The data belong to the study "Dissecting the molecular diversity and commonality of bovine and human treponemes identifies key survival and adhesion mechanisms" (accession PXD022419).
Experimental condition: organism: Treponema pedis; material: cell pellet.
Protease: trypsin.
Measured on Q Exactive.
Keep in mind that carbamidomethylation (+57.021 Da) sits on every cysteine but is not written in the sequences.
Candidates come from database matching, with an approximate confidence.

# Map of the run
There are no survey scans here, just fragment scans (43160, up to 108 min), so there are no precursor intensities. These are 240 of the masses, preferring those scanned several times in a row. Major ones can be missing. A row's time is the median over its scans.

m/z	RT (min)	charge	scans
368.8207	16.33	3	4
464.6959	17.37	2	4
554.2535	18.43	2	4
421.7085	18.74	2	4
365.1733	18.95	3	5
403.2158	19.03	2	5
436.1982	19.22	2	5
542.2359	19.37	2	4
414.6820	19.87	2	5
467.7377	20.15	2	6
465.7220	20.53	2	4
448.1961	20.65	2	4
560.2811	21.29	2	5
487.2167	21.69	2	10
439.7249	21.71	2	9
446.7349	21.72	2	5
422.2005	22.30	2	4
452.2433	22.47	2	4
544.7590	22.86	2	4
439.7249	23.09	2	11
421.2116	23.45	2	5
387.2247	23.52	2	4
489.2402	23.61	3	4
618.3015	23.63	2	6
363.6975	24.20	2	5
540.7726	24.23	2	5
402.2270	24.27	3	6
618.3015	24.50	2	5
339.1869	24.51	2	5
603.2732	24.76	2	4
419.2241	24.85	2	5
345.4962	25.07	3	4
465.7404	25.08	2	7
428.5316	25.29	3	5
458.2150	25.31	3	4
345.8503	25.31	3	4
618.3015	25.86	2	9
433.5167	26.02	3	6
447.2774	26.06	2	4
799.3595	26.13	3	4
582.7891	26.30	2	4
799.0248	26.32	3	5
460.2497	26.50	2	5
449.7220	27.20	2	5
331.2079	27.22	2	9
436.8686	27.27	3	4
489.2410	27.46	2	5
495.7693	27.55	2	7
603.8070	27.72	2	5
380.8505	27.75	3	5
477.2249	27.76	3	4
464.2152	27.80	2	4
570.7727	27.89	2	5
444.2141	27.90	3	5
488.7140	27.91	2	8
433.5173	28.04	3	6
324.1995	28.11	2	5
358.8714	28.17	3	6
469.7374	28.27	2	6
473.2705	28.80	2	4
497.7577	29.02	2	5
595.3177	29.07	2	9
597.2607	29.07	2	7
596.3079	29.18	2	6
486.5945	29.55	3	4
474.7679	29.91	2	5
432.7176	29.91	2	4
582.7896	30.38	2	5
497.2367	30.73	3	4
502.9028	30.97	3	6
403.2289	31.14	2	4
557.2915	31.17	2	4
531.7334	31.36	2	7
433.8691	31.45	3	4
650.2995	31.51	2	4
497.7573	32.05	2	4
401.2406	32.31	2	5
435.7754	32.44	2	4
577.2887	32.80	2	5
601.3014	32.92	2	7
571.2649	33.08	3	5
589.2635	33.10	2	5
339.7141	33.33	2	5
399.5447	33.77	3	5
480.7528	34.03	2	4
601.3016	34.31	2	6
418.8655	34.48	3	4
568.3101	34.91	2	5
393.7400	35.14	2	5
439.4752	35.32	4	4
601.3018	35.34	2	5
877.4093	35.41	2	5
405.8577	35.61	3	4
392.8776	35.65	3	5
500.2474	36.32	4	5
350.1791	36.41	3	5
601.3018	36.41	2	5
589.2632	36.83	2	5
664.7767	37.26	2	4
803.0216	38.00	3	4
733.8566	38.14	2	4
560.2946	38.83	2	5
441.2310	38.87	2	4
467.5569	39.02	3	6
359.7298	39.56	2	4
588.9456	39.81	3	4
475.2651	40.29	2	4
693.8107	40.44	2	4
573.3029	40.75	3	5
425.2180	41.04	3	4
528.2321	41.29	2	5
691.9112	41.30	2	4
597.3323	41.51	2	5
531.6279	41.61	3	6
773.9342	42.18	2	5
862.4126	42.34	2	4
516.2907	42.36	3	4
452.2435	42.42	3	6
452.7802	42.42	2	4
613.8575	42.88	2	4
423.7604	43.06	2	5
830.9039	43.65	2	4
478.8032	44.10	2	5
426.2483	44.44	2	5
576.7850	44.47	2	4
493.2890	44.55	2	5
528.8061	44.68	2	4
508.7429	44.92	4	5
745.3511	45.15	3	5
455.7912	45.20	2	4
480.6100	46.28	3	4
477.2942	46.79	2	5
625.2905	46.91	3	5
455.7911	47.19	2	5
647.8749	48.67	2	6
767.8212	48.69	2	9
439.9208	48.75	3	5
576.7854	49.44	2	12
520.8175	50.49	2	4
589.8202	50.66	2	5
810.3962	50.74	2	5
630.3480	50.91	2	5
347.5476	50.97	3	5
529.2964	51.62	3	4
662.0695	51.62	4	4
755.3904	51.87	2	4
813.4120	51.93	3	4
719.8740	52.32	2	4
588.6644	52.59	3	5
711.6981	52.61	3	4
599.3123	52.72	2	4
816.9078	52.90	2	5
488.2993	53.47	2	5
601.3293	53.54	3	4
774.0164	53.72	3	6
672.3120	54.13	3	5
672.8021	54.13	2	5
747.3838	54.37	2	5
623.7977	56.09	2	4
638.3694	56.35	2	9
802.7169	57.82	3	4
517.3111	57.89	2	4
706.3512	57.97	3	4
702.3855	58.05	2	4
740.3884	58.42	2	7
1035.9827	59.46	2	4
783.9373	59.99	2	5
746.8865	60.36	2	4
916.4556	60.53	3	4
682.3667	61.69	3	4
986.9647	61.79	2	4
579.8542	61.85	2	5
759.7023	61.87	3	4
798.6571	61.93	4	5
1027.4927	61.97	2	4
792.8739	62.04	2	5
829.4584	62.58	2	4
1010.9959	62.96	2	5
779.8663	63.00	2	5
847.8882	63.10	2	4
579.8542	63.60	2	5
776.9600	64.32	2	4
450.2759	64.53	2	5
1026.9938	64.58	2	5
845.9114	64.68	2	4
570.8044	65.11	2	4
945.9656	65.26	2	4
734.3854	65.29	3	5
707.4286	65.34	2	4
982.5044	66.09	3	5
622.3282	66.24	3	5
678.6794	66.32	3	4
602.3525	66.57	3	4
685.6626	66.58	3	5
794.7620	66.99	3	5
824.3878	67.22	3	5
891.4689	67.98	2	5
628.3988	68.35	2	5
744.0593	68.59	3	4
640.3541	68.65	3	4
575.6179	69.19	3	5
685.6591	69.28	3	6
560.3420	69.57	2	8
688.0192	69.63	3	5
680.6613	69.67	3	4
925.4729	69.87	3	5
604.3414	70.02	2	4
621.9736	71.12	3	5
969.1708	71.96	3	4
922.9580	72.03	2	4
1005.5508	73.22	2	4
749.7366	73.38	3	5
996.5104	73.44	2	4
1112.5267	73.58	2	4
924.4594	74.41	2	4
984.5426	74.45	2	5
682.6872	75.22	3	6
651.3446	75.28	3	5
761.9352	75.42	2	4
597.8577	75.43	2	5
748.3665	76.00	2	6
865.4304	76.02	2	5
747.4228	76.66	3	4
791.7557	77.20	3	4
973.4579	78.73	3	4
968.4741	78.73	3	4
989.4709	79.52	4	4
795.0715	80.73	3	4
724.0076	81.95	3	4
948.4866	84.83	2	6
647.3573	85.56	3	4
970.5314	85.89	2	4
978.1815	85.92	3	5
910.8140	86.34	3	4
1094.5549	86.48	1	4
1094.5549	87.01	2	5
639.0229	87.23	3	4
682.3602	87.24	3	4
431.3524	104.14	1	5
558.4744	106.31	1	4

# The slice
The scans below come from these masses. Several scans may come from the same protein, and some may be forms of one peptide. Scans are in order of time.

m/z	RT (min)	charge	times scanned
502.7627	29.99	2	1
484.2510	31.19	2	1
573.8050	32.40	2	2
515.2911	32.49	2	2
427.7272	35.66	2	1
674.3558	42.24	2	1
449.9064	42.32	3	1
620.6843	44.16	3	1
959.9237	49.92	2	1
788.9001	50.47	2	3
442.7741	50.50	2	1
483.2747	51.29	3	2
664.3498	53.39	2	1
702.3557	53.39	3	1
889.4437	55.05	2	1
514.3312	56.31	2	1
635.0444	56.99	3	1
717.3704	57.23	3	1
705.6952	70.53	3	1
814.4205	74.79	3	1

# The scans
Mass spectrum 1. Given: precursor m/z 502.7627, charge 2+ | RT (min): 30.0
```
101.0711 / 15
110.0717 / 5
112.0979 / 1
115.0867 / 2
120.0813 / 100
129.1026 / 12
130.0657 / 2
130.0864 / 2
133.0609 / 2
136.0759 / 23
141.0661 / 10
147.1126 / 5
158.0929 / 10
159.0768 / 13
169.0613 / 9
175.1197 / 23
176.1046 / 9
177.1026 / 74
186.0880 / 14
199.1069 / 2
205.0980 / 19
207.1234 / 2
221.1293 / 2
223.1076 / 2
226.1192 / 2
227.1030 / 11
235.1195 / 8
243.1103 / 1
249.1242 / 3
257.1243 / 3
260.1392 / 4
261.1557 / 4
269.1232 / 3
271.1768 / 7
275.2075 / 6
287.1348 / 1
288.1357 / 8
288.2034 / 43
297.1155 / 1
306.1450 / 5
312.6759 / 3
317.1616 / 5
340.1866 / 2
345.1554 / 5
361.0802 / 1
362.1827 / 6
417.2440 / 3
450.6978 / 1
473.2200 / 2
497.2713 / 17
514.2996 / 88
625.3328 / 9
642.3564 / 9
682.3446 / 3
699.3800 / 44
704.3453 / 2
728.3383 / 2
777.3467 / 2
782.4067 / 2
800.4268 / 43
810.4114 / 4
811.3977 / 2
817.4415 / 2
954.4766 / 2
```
What each peak is: 175.1197 (y1 +R), 288.2034 (y2 +I), 417.2440 (y3 +E), 514.2996 (y4 +P), 642.3564 (y5 +Q), 699.3800 (y6 +G), 800.4268 (y7 +T), 205.0980 (b2 +GF), 306.1450 (b3 +T), 158.0929 (y1-NH3), 271.1768 (y2-NH3), 497.2713 (y4-NH3), 625.3328 (y5-NH3), 312.6759 (y5-H2O^2+), 288.1357 (b3-H2O), 345.1554 (b4-H2O), 473.2200 (b5-H2O), 177.1026 (a2), 141.0661 (TG-H2O internal), 159.0768 (TG internal), 186.0880 (GQ internal), 199.1069 (PE-CO internal), 221.1293 (FT-CO internal), 226.1192 (QP internal), 227.1030 (PE internal), 249.1242 (FT internal), 269.1232 (TGQ-H2O internal), 287.1348 (TGQ internal), 340.1866 (PEI internal), 101.0711 (imm(Q)), 120.0813 (imm(F))
Plausible peptides:
* GFTGQPEIR	99%
Source protein: L-seryl-tRNA(Sec) selenium transferase (selA, S6A1R4, Treponema pedis)

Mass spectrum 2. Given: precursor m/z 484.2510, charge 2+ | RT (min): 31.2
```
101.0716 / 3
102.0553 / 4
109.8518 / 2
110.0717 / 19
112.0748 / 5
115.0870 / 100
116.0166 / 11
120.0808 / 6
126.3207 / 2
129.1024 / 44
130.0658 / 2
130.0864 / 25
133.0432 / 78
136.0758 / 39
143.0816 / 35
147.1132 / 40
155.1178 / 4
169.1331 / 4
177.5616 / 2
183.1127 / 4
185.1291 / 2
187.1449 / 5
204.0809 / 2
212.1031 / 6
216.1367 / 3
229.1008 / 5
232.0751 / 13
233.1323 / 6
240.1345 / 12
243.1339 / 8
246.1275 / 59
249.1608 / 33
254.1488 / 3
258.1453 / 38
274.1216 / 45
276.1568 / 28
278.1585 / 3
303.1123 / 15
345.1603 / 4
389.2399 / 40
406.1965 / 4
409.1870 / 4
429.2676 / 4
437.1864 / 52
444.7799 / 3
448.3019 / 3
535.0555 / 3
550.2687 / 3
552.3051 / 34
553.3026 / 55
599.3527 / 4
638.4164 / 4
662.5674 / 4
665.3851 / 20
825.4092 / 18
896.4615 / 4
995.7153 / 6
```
What each peak is: 147.1132 (y1 +K), 276.1568 (y2 +E), 389.2399 (y3 +L), 552.3051 (y4 +Y), 665.3851 (y5 +L), 825.4092 (y6 +C), 896.4615 (y7 +A), 143.0816 (b2 +AA), 303.1123 (b3 +C), 129.1024 (y1-H2O), 130.0864 (y1-NH3), 258.1453 (y2-H2O), 115.0870 (a2), 204.0809 (AC-CO internal), 232.0751 (AC internal), 243.1339 (LE internal), 246.1275 (CL-CO internal), 274.1216 (CL internal), 345.1603 (ACL internal), 406.1965 (YLE internal), 437.1864 (CLY internal), 550.2687 (CLYL internal), 102.0553 (imm(E)), 133.0432 (imm(C(cam))), 136.0758 (imm(Y))
Plausible peptides:
* AACLYLEK	99%
Source protein: L-seryl-tRNA(Sec) selenium transferase (selA, S6A1R4, Treponema pedis)

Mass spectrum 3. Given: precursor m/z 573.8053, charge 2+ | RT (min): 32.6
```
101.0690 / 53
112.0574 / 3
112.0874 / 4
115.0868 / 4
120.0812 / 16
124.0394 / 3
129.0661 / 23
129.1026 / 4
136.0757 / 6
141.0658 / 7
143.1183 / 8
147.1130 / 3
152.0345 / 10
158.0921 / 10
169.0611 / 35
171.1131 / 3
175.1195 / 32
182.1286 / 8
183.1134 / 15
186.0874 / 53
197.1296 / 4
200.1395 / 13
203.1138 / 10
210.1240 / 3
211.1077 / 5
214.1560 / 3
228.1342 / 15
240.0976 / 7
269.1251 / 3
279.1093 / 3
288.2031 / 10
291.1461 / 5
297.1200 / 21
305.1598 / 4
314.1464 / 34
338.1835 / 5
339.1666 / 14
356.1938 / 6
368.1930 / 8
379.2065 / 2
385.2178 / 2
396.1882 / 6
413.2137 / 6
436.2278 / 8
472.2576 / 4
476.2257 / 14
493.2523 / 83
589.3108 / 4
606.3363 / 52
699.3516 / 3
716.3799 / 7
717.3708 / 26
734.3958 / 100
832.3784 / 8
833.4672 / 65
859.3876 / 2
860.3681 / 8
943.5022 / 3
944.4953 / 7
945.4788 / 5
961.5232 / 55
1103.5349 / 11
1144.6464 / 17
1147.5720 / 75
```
What each peak is: 175.1195 (y1 +R), 379.2065 (y3 +GF), 436.2278 (y4 +G), 493.2523 (y5 +G), 606.3363 (y6 +I), 734.3958 (y7 +Q), 833.4672 (y8 +V), 961.5232 (y9 +Q), 186.0874 (b2 +GQ), 314.1464 (b3 +Q), 413.2137 (b4 +V), 305.1598 (y2-NH3), 476.2257 (y5-NH3), 589.3108 (y6-NH3), 717.3708 (y7-NH3), 944.4953 (y9-NH3), 169.0611 (b2-NH3), 297.1200 (b3-NH3), 396.1882 (b4-NH3), 158.0921 (a2), 385.2178 (a4), 143.1183 (IG-CO internal), 171.1131 (IG internal), 200.1395 (QV-CO internal), 228.1342 (QV internal), 356.1938 (QQV internal), 112.0874 (imm(R-NH3)), 120.0812 (imm(F))
Plausible peptides:
* GQQVQIGGGFR	99%
Source protein: L-seryl-tRNA(Sec) selenium transferase (selA, S6A1R4, Treponema pedis)

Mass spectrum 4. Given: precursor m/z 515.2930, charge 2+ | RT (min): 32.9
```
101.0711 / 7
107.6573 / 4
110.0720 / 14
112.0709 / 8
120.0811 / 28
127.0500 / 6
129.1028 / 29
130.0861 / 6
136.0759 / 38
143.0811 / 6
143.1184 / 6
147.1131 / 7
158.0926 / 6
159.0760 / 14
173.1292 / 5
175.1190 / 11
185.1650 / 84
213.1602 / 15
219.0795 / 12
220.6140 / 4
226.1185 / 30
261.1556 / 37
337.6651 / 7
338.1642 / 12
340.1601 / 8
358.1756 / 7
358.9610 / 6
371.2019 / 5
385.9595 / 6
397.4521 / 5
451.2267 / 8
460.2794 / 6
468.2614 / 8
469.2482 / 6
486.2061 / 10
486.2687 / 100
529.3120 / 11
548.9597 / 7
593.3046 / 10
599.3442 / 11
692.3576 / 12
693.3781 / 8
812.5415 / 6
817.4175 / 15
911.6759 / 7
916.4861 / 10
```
What each peak is: 147.1131 (y1 +K), 261.1556 (y2 +N), 486.2687 (y4 +PQ), 599.3442 (y5 +L), 817.4175 (y7 +SM), 916.4861 (y8 +V), 213.1602 (b2 +IV), 129.1028 (y1-H2O), 130.0861 (y1-NH3), 371.2019 (y3-H2O), 469.2482 (y4-NH3), 185.1650 (a2), 219.0795 (SM internal), 226.1185 (PQ internal), 340.1601 (PQN internal), 101.0711 (imm(Q))
Plausible peptides:
* IVSMLPQNK	99%
Source protein: L-seryl-tRNA(Sec) selenium transferase (selA, S6A1R4, Treponema pedis)

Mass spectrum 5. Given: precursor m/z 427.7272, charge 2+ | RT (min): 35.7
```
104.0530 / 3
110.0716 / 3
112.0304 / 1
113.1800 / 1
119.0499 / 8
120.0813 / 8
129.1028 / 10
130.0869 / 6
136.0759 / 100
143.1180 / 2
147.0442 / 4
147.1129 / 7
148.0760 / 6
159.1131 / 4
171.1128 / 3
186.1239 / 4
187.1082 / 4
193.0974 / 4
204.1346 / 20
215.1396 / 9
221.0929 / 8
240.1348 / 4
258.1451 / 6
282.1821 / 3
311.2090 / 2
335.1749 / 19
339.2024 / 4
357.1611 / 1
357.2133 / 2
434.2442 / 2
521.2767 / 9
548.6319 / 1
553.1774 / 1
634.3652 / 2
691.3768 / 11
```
What each peak is: 147.1129 (y1 +K), 204.1346 (y2 +G), 335.1749 (y3 +M), 434.2442 (y4 +V), 521.2767 (y5 +S), 634.3652 (y6 +L), 691.3768 (y7 +G), 221.0929 (b2 +YG), 129.1028 (y1-H2O), 130.0869 (y1-NH3), 186.1239 (y2-H2O), 187.1082 (y2-NH3), 193.0974 (a2), 143.1180 (GL-CO internal), 171.1128 (GL internal), 240.1348 (GLS-H2O internal), 258.1451 (GLS internal), 357.2133 (GLSV internal), 104.0530 (imm(M)), 136.0759 (imm(Y))
Plausible peptides:
* YGLSVMGK	99%
Source protein: Selenide, water dikinase (selD, S5ZX76, Treponema pedis)

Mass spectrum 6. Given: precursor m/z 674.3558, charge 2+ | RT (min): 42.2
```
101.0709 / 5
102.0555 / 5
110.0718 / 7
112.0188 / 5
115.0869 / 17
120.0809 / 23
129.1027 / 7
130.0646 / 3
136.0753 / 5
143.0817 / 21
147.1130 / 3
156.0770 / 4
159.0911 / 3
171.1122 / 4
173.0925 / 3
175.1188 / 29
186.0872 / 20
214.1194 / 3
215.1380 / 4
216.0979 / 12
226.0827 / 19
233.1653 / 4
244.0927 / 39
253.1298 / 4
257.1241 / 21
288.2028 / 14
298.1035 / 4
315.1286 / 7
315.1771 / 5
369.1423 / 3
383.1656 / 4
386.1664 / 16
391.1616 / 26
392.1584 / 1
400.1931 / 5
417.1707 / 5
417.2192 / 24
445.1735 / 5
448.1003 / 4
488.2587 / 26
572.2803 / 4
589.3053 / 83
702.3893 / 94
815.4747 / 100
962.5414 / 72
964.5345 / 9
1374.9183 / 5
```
What each peak is: 175.1188 (y1 +R), 417.2192 (y4 +GGQ), 488.2587 (y5 +A), 589.3053 (y6 +T), 702.3893 (y7 +L), 815.4747 (y8 +L), 962.5414 (y9 +F), 143.0817 (b2 +AA), 257.1241 (b3 +N), 386.1664 (b4 +E), 400.1931 (y4-NH3), 572.2803 (y6-NH3), 369.1423 (b4-NH3), 115.0869 (a2), 173.0925 (TA internal), 186.0872 (AN internal), 215.1380 (LT internal), 216.0979 (NE-CO internal), 226.0827 (NE-H2O internal), 244.0927 (NE internal), 315.1286 (ANE internal), 391.1616 (NEF internal), 101.0709 (imm(Q)), 102.0555 (imm(E)), 120.0809 (imm(F))
Plausible peptides:
* AANEFLLTAGGQR	99%
Source protein: Selenide, water dikinase (selD, S5ZX76, Treponema pedis)

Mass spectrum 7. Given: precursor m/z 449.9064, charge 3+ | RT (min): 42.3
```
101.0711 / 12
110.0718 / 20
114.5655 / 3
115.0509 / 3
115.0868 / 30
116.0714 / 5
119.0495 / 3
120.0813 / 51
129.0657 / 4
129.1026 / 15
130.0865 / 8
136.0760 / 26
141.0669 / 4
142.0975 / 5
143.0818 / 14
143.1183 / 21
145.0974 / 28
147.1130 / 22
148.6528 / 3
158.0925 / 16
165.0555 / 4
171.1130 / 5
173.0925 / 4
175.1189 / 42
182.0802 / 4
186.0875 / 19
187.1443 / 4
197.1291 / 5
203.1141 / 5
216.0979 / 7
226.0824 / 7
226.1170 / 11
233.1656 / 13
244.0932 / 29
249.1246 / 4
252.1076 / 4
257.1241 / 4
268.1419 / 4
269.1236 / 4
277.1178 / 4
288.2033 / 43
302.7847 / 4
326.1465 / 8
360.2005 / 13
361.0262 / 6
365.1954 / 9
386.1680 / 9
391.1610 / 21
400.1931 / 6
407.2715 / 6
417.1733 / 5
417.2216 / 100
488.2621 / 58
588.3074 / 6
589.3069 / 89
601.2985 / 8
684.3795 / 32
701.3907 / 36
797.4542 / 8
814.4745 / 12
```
The same neutral mass as scan 6, in a different charge state and at about the same time. Shared peaks include scan 6's b2, b3, b4, y1, y4, y5 and y6.
What each peak is: 175.1189 (y1 +R), 360.2005 (y3 +GQ), 417.2216 (y4 +G), 488.2621 (y5 +A), 589.3069 (y6 +T), 143.0818 (b2 +AA), 257.1241 (b3 +N), 386.1680 (b4 +E), 158.0925 (y1-NH3), 400.1931 (y4-NH3), 684.3795 (y7-H2O), 115.0868 (a2), 115.0509 (GG internal), 129.0657 (AG internal), 145.0974 (TA-CO internal), 173.0925 (TA internal), 186.0875 (AN internal), 216.0979 (NE-CO internal), 226.0824 (NE-H2O internal), 244.0932 (NE internal), 249.1246 (EF-CO internal), 277.1178 (EF internal), 391.1610 (NEF internal), 101.0711 (imm(Q)), 120.0813 (imm(F))
Plausible peptides:
* AANEFLLTAGGQR	99%
Source protein: Selenide, water dikinase (selD, S5ZX76, Treponema pedis)

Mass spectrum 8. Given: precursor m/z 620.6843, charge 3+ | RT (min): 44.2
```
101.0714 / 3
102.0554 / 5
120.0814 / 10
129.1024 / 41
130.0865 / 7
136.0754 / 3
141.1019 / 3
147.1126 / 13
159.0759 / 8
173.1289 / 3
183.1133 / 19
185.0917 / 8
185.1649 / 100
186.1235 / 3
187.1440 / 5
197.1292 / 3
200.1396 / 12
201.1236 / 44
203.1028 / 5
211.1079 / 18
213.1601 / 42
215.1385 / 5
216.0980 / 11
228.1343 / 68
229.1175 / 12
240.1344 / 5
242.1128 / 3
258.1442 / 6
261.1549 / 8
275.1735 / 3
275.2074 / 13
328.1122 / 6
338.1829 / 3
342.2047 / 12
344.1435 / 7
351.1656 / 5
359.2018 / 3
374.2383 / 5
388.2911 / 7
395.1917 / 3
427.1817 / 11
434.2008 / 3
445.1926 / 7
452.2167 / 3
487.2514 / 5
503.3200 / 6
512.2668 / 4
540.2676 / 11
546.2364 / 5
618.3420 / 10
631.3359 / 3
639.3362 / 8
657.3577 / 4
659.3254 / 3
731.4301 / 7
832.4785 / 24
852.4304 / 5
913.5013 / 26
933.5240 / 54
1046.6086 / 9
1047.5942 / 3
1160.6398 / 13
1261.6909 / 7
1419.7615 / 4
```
What each peak is: 147.1126 (y1 +K), 275.2074 (y2 +K), 388.2911 (y3 +I), 503.3200 (y4 +D), 618.3420 (y5 +D), 731.4301 (y6 +L), 832.4785 (y7 +T), 933.5240 (y8 +T), 1046.6086 (y9 +I), 1160.6398 (y10 +N), 1261.6909 (y11 +T), 1419.7615 (y13 +GT), 213.1601 (b2 +LV), 342.2047 (b3 +E), 129.1024 (y1-H2O), 130.0865 (y1-NH3), 185.1649 (a2), 159.0759 (GT internal), 185.0917 (TT-H2O internal), 187.1440 (IT-CO internal), 197.1292 (IT-H2O internal), 200.1396 (NI-CO internal), 201.1236 (VE-CO internal), 203.1028 (TT internal), 211.1079 (VE-H2O internal), 215.1385 (IT internal), 216.0980 (TN internal), 228.1343 (NI internal), 229.1175 (VE internal), 240.1344 (VGT-H2O internal), 258.1442 (VGT internal), 344.1435 (LDD internal), 445.1926 (TLDD internal), 102.0554 (imm(E))
Plausible peptides:
* LVEVGTTNITTLDDIKK	99%
Source protein: L-seryl-tRNA(Sec) selenium transferase (selA, S6A1R4, Treponema pedis)

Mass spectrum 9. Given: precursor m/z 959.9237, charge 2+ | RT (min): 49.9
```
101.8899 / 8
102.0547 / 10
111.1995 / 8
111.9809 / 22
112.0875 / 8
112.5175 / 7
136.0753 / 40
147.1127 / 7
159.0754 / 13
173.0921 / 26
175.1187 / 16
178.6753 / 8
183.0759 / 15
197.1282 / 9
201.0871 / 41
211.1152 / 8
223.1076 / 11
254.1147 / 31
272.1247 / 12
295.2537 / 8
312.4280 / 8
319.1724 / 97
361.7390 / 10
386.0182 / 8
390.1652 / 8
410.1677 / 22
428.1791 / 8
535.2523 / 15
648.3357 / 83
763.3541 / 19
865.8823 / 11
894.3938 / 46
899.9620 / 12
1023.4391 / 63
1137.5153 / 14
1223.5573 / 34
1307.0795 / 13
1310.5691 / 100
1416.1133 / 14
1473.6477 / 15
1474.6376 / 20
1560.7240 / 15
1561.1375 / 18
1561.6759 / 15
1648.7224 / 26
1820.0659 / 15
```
What each peak is: 175.1187 (y1 +R), 319.1724 (y3 +GS), 535.2523 (y5 +TD), 648.3357 (y6 +L), 763.3541 (y7 +D), 894.3938 (y8 +M), 1023.4391 (y9 +E), 1223.5573 (y11 +SI), 1310.5691 (y12 +S), 1473.6477 (y13 +Y), 201.0871 (b2 +EA), 272.1247 (b3 +A), 183.0759 (b2-H2O), 254.1147 (b3-H2O), 428.1791 (b5-H2O), 102.0547 (a1), 173.0921 (a2), 159.0754 (AS internal), 112.0875 (imm(R-NH3)), 136.0753 (imm(Y))
Plausible peptides:
* EAASSYSSIEMDLTDGSR	99%
Source protein: L-seryl-tRNA(Sec) selenium transferase (selA, S6A1R4, Treponema pedis)

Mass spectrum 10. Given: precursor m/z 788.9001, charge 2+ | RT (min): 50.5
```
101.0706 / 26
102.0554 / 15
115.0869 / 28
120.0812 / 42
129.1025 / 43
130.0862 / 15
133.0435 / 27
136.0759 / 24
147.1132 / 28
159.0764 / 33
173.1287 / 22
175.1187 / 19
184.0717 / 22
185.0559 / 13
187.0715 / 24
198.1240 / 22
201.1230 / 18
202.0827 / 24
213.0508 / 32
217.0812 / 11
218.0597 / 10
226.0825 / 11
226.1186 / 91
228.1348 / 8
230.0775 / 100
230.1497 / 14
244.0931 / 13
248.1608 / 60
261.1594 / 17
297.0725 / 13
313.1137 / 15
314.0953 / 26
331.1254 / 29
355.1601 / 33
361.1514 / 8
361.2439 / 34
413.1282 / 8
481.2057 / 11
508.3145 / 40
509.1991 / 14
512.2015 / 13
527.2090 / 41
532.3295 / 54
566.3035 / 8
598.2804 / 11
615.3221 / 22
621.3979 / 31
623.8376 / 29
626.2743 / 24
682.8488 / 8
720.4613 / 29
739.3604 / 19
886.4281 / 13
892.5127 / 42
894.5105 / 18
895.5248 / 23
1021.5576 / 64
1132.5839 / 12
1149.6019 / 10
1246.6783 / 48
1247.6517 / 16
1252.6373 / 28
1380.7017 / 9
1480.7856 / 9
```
What each peak is: 147.1132 (y1 +K), 248.1608 (y2 +T), 361.2439 (y3 +L), 508.3145 (y4 +F), 621.3979 (y5 +L), 720.4613 (y6 +V), 892.5127 (y8 +GD), 1021.5576 (y9 +E), 1246.6783 (y11 +PQ), 623.8376 (y11^2+), 230.0775 (b2 +ND), 331.1254 (b3 +T), 129.1025 (y1-H2O), 130.0862 (y1-NH3), 230.1497 (y2-H2O), 1132.5839 (y10-NH3), 566.3035 (y10-H2O^2+), 615.3221 (y11-NH3^2+), 213.0508 (b2-NH3), 313.1137 (b3-H2O), 314.0953 (b3-NH3), 202.0827 (a2), 159.0764 (EG-CO internal), 187.0715 (EG internal), 198.1240 (PQ-CO internal), 217.0812 (DT internal), 226.1186 (PQ internal), 261.1594 (LF internal), 355.1601 (PQE internal), 527.2090 (PQEGD internal), 626.2743 (PQEGDV internal), 101.0706 (imm(Q)), 102.0554 (imm(E)), 120.0812 (imm(F))
Plausible peptides:
* NDTPQEGDVLFLTK	99%
Source protein: Selenide, water dikinase (selD, S5ZX76, Treponema pedis)

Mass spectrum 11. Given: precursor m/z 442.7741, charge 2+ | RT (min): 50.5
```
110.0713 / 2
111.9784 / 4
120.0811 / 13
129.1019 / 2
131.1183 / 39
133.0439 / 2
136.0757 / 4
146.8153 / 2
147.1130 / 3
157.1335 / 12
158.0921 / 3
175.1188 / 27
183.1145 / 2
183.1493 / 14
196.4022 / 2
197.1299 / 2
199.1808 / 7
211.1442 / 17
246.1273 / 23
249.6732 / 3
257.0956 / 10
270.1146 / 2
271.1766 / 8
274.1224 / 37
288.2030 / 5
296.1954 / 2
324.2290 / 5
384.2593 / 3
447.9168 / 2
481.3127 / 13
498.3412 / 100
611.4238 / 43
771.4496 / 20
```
What each peak is: 175.1188 (y1 +R), 288.2030 (y2 +L), 498.3412 (y4 +PI), 249.6732 (y4^2+), 611.4238 (y5 +I), 771.4496 (y6 +C), 274.1224 (b2 +LC), 158.0921 (y1-NH3), 271.1766 (y2-NH3), 384.2593 (y3-NH3), 481.3127 (y4-NH3), 246.1273 (a2), 183.1493 (IP-CO internal), 211.1442 (IP internal), 324.2290 (IPI internal), 133.0439 (imm(C(cam)))
Plausible peptides:
* LCIPILR	99%
Source protein: L-seryl-tRNA(Sec) selenium transferase (selA, S6A1R4, Treponema pedis)

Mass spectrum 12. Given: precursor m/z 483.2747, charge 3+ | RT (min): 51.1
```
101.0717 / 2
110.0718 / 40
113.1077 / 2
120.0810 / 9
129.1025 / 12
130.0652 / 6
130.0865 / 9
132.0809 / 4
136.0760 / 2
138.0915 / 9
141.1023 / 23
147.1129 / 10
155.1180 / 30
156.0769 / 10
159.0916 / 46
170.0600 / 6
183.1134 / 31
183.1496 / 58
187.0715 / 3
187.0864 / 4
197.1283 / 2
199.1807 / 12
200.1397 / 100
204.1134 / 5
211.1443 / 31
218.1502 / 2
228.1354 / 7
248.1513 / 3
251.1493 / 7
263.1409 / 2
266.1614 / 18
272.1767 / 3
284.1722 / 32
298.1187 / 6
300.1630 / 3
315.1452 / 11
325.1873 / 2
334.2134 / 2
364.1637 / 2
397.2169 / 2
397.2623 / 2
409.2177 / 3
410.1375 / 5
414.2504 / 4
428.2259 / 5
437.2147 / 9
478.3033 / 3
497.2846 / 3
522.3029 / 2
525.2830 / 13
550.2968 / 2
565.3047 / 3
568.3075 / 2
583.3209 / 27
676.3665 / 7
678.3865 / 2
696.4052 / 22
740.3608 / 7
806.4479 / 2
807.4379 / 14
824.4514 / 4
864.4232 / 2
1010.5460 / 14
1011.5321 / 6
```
What each peak is: 147.1129 (y1 +K), 284.1722 (y2 +H), 583.3209 (y5 +GEI), 696.4052 (y6 +I), 1010.5460 (y8 +WQ), 228.1354 (b2 +NL), 325.1873 (b3 +P), 129.1025 (y1-H2O), 130.0865 (y1-NH3), 266.1614 (y2-H2O), 565.3047 (y5-H2O), 806.4479 (y7-H2O), 807.4379 (y7-NH3), 200.1397 (a2), 183.1496 (LP-CO internal), 187.0715 (GE internal), 211.1443 (LP internal), 251.1493 (IH internal), 315.1452 (WQ internal), 437.2147 (GEIH internal), 525.2830 (PLWQ internal), 101.0717 (imm(Q)), 110.0718 (imm(H)), 159.0916 (imm(W))
Plausible peptides:
* NLPLWQIGEIHK	99%
Source protein: Selenide, water dikinase (selD, S5ZX76, Treponema pedis)

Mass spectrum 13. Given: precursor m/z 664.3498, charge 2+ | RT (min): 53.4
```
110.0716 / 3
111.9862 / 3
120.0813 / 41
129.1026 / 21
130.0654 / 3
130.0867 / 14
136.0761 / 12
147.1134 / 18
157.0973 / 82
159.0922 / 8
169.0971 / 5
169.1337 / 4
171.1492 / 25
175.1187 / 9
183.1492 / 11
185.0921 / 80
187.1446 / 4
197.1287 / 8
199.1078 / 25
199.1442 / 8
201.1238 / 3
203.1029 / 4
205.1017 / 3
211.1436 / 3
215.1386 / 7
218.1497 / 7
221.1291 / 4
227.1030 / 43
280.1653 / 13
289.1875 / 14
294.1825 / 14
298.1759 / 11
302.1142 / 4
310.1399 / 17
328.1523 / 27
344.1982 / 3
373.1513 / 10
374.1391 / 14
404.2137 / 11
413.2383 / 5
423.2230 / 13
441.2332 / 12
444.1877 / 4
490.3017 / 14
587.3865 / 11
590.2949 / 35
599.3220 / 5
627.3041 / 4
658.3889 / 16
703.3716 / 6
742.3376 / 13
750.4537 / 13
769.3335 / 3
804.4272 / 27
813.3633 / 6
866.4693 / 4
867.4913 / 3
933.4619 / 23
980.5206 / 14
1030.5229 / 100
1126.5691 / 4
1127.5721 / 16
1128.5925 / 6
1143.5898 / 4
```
What each peak is: 147.1134 (y1 +K), 218.1497 (y2 +A), 289.1875 (y3 +A), 404.2137 (y4 +D), 590.2949 (y5 +W), 703.3716 (y6 +I), 804.4272 (y7 +T), 933.4619 (y8 +E), 1030.5229 (y9 +P), 1143.5898 (y10 +L), 185.0921 (b2 +SP), 298.1759 (b3 +L), 129.1026 (y1-H2O), 130.0867 (y1-NH3), 201.1238 (y2-NH3), 1126.5691 (y10-NH3), 280.1653 (b3-H2O), 157.0973 (a2), 183.1492 (PL-CO internal), 187.1446 (TI-CO internal), 197.1287 (TI-H2O internal), 199.1078 (PE-CO internal), 211.1436 (PL internal), 215.1386 (TI internal), 227.1030 (PE internal), 302.1142 (WD internal), 310.1399 (PET-H2O internal), 328.1523 (PET internal), 373.1513 (WDA internal), 441.2332 (LPET internal), 444.1877 (WDAA internal), 742.3376 (PETIWD internal), 159.0922 (imm(W))
Plausible peptides:
* SPLPETIWDAAK	99%
Source protein: L-seryl-tRNA(Sec) selenium transferase (selA, S6A1R4, Treponema pedis)

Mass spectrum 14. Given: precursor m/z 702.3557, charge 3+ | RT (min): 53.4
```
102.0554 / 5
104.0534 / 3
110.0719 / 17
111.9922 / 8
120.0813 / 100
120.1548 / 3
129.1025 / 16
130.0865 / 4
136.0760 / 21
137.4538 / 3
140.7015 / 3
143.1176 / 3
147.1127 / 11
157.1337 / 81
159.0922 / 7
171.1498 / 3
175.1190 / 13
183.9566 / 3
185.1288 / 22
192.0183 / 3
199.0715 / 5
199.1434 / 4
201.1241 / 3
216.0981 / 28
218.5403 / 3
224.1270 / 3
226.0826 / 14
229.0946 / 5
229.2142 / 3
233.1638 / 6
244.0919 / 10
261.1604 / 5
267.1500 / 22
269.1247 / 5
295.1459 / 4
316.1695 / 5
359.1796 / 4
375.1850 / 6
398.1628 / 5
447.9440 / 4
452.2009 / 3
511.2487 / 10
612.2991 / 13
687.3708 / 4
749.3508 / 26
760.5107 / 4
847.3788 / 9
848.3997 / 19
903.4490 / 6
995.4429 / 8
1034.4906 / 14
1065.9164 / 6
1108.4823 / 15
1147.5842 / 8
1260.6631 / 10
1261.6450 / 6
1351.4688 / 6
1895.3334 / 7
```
What each peak is: 147.1127 (y1 +K), 511.2487 (y4 +SNY), 612.2991 (y5 +T), 749.3508 (y6 +H), 375.1850 (y6^2+), 1034.4906 (y8 +WV), 1147.5842 (y9 +L), 1260.6631 (y10 +L), 185.1288 (b2 +AI), 129.1025 (y1-H2O), 130.0865 (y1-NH3), 157.1337 (a2), 316.1695 (AML internal), 102.0554 (imm(E)), 104.0534 (imm(M)), 110.0719 (imm(H)), 136.0760 (imm(Y)), 159.0922 (imm(W))
Plausible peptides:
* AINENTAMLLWVHTSNYK	90%
Source protein: L-seryl-tRNA(Sec) selenium transferase (selA, S6A1R4, Treponema pedis)

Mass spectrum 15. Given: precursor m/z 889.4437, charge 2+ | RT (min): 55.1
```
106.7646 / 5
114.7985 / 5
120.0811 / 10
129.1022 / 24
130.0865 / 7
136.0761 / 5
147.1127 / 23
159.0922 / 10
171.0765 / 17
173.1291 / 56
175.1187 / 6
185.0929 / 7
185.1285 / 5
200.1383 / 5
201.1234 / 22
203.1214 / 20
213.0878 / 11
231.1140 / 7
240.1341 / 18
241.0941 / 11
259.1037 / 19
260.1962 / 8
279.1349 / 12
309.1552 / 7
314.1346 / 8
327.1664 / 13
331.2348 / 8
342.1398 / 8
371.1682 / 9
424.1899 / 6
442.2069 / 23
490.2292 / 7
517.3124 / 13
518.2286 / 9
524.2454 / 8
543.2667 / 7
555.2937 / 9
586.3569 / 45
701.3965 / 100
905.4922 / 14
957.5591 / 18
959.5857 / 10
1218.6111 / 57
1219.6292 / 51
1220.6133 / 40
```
What each peak is: 147.1127 (y1 +K), 260.1962 (y2 +I), 331.2348 (y3 +A), 517.3124 (y4 +W), 701.3965 (y6 +PS), 905.4922 (y8 +GF), 1218.6111 (y11 +PDT), 201.1234 (b2 +SL), 129.1022 (y1-H2O), 130.0865 (y1-NH3), 240.1341 (b3-H2O), 173.1291 (a2), 185.0929 (PS internal), 185.1285 (AI internal), 213.0878 (PD internal), 259.1037 (GGGS internal), 314.1346 (TPD internal), 371.1682 (PSW internal), 442.2069 (PSWA internal), 555.2937 (PSWAI internal), 120.0811 (imm(F)), 159.0922 (imm(W))
Plausible peptides:
* SLGGGSTPDTGFPSWAIK	90%
Source protein: L-seryl-tRNA(Sec) selenium transferase (selA, S6A1R4, Treponema pedis)

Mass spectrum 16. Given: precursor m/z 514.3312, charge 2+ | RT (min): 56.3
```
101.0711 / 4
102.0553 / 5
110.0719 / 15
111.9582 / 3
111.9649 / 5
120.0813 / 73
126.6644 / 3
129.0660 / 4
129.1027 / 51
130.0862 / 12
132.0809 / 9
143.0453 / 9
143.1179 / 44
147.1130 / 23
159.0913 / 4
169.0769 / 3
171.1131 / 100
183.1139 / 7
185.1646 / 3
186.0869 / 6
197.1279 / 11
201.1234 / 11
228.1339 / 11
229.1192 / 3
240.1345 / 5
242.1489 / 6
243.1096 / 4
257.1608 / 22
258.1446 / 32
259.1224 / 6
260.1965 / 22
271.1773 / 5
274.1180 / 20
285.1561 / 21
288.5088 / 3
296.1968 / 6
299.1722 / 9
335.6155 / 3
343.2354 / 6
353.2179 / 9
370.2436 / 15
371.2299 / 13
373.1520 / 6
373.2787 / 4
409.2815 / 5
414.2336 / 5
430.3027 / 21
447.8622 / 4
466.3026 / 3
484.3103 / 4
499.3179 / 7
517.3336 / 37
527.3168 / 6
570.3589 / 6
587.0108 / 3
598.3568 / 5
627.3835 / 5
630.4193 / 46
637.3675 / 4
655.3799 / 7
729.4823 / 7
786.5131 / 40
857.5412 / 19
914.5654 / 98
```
What each peak is: 147.1130 (y1 +K), 260.1965 (y2 +L), 373.2787 (y3 +L), 430.3027 (y4 +G), 517.3336 (y5 +S), 630.4193 (y6 +L), 729.4823 (y7 +V), 786.5131 (y8 +G), 857.5412 (y9 +A), 914.5654 (y10 +G), 171.1131 (b2 +IG), 242.1489 (b3 +A), 299.1722 (b4 +G), 598.3568 (b7 +VLS), 655.3799 (b8 +G), 129.1027 (y1-H2O), 130.0862 (y1-NH3), 499.3179 (y5-H2O), 637.3675 (b8-H2O), 143.1179 (a2), 271.1773 (a4), 570.3589 (a7), 627.3835 (a8), 101.0711 (GA-CO internal), 129.0660 (GA internal), 183.1139 (LS-H2O internal), 186.0869 (GAG internal), 201.1234 (LS internal), 228.1339 (AGV internal), 240.1345 (LSG-H2O internal), 258.1446 (LSG internal), 285.1561 (GAGV internal), 371.2299 (LSGL internal)
Plausible peptides:
* IGAGVLSGLLK	99%
Source protein: Selenide, water dikinase (selD, S5ZX76, Treponema pedis)

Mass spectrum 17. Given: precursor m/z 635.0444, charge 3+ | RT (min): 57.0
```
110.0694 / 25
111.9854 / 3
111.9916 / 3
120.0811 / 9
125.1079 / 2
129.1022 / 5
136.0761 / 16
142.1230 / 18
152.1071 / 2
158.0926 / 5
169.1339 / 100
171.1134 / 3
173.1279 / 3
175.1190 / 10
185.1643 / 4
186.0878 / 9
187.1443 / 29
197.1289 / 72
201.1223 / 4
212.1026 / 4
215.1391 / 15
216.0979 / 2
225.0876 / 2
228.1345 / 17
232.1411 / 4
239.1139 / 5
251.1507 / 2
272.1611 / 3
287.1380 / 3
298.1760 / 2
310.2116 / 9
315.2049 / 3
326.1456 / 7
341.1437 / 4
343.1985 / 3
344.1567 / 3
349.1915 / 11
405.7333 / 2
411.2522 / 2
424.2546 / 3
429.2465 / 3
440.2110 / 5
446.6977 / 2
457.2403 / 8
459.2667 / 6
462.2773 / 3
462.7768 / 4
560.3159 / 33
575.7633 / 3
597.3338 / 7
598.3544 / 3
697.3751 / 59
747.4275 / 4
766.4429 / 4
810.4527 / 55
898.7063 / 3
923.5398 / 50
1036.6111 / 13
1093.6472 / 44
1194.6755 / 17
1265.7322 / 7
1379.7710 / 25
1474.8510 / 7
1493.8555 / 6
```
What each peak is: 175.1190 (y1 +R), 232.1411 (y2 +G), 459.2667 (y4 +NL), 560.3159 (y5 +T), 697.3751 (y6 +H), 349.1915 (y6^2+), 810.4527 (y7 +L), 405.7333 (y7^2+), 923.5398 (y8 +I), 462.2773 (y8^2+), 1036.6111 (y9 +I), 1194.6755 (y11 +TG), 1265.7322 (y12 +A), 1379.7710 (y13 +N), 215.1391 (b2 +IT), 411.2522 (b4 +PV), 1093.6472 (b11), 158.0926 (y1-NH3), 1474.8510 (y14-H2O), 197.1289 (b2-H2O), 187.1443 (a2), 171.1134 (GI internal), 186.0878 (NA internal), 216.0979 (TN internal), 228.1345 (IN internal), 239.1139 (HT internal), 251.1507 (LH internal), 272.1611 (TGI internal), 298.1760 (TPV internal), 310.2116 (PVI internal), 343.1985 (ATGI internal), 344.1567 (NATG internal), 424.2546 (PVIN internal), 110.0694 (imm(H))
Plausible peptides:
* ITPVINATGIILHTNLGR	99%
Source protein: L-seryl-tRNA(Sec) selenium transferase (selA, S6A1R4, Treponema pedis)

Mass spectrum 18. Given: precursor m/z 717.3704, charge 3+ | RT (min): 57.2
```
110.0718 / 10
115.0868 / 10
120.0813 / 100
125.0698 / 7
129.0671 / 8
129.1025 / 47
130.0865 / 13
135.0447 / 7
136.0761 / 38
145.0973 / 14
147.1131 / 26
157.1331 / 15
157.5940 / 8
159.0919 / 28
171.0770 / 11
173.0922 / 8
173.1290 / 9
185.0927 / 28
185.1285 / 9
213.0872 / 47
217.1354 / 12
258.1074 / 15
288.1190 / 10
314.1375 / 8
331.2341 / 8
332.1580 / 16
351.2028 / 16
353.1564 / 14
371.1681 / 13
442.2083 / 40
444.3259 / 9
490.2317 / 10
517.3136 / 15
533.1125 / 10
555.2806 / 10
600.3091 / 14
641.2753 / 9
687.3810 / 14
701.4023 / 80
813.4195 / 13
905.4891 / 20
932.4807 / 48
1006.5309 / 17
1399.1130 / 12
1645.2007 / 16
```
Compared with scan 15, the neutral mass is about 372.22 Da heavier. Recurring here: scan 15's y1, y3, y4, y6 and y8.
What each peak is: 147.1131 (y1 +K), 331.2341 (y3 +AI), 517.3136 (y4 +W), 701.4023 (y6 +PS), 351.2028 (y6^2+), 905.4891 (y8 +GF), 1006.5309 (y9 +T), 687.3810 (b7), 932.4807 (b10 +GST), 129.1025 (y1-H2O), 130.0865 (y1-NH3), 813.4195 (b9-H2O), 157.1331 (AI-CO internal), 185.0927 (PS internal), 185.1285 (AI internal), 213.0872 (PD internal), 314.1375 (TPD internal), 332.1580 (PFS internal), 442.2083 (PSWA internal), 120.0813 (imm(F)), 159.0919 (imm(W))
Plausible peptides:
* KPFSLGGGSTPDTGFPSWAIK	90%
Source protein: L-seryl-tRNA(Sec) selenium transferase (selA, S6A1R4, Treponema pedis)

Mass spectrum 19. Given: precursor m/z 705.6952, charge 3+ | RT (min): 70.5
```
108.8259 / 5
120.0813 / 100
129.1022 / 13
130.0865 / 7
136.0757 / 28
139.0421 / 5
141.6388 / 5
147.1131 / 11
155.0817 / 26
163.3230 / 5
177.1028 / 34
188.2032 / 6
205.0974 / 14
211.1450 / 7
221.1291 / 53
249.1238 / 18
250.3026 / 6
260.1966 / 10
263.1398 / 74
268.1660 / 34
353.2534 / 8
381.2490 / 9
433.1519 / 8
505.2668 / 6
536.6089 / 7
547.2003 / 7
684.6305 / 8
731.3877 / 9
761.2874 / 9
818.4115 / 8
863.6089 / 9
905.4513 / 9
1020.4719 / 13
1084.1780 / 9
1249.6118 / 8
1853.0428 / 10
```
What each peak is: 147.1131 (y1 +K), 260.1966 (y2 +I), 731.3877 (y7), 818.4115 (y8 +S), 905.4513 (y9 +S), 1020.4719 (y10 +D), 249.1238 (b2 +TF), 129.1022 (y1-H2O), 130.0865 (y1-NH3), 221.1291 (a2), 155.0817 (PG internal), 177.1028 (GF-CO internal), 205.0974 (GF internal), 268.1660 (PGL internal), 381.2490 (PGLL internal), 120.0813 (imm(F)), 136.0757 (imm(Y))
Plausible peptides:
* TFYPGLLVGFDSSDDAAVIK	90%
Source protein: Selenide, water dikinase (selD, S5ZX76, Treponema pedis)

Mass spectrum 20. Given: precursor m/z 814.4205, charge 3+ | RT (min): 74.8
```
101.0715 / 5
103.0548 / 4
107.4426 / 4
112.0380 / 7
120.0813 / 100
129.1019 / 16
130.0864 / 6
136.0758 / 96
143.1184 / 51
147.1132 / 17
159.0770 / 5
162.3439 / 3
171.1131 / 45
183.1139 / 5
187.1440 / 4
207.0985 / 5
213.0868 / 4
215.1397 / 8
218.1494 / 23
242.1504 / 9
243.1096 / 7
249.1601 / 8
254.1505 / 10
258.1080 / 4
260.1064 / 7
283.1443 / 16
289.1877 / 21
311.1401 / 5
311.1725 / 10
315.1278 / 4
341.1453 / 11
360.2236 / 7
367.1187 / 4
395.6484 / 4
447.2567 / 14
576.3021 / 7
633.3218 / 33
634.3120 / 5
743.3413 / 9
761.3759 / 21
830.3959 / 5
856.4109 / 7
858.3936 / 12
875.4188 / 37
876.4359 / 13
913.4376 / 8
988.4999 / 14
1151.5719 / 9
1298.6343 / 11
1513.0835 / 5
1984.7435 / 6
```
What each peak is: 147.1132 (y1 +K), 218.1494 (y2 +A), 289.1877 (y3 +A), 360.2236 (y4 +A), 447.2567 (y5 +S), 576.3021 (y6 +E), 633.3218 (y7 +G), 761.3759 (y8 +Q), 875.4188 (y9 +N), 988.4999 (y10 +L), 1151.5719 (y11 +Y), 1298.6343 (y12 +F), 171.1131 (b2 +AV), 242.1504 (b3 +A), 830.3959 (b8), 129.1019 (y1-H2O), 130.0864 (y1-NH3), 858.3936 (y9-NH3), 311.1725 (b4-H2O), 913.4376 (b9-H2O), 143.1184 (a2), 159.0770 (AS internal), 187.1440 (TL-CO internal), 215.1397 (TL internal), 243.1096 (NQ internal), 258.1080 (QE internal), 260.1064 (MQ internal), 283.1443 (FY-CO internal), 311.1401 (FY internal), 315.1278 (QGE internal), 101.0715 (imm(Q)), 120.0813 (imm(F)), 136.0758 (imm(Y))
Plausible peptides:
* AVASLMQETLVFYLNQGESAAAK	99%
Source protein: L-seryl-tRNA(Sec) selenium transferase (selA, S6A1R4, Treponema pedis)

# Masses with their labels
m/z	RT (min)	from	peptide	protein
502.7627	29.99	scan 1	GFTGQPEIR	selA
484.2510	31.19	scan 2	AACLYLEK	selA
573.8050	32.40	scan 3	GQQVQIGGGFR	selA
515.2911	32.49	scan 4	IVSMLPQNK	selA
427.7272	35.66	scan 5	YGLSVMGK	selD
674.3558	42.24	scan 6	AANEFLLTAGGQR	selD
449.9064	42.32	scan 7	AANEFLLTAGGQR	selD
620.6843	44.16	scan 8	LVEVGTTNITTLDDIKK	selA
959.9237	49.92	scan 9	EAASSYSSIEMDLTDGSR	selA
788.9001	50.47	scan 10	NDTPQEGDVLFLTK	selD
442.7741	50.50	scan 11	LCIPILR	selA
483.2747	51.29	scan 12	NLPLWQIGEIHK	selD
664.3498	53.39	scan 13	SPLPETIWDAAK	selA
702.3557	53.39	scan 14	AINENTAMLLWVHTSNYK	selA
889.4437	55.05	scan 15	SLGGGSTPDTGFPSWAIK	selA
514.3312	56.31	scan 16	IGAGVLSGLLK	selD
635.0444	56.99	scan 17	ITPVINATGIILHTNLGR	selA
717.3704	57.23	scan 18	KPFSLGGGSTPDTGFPSWAIK	selA
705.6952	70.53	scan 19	TFYPGLLVGFDSSDDAAVIK	selD
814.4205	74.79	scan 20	AVASLMQETLVFYLNQGESAAAK	selA

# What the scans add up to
- Scans 1, 2, 3, 4, 8, 9, 11, 13, 14, 15, 17, 18 and 20: 13 peptides of L-seryl-tRNA(Sec) selenium transferase (selA, S6A1R4, Treponema pedis). These scans cover residues 39-46, 70-76, 79-126, 174-184, 196-230, 233-241, 323-345, 361-369 and 375-395 of its 448 residues.
- Scans 5, 6, 7, 10, 12, 16 and 19: 6 peptides of Selenide, water dikinase (selD, S5ZX76, Treponema pedis). These scans cover residues 18-28, 33-52, 147-154, 163-176, 261-273 and 324-335 of its 344 residues.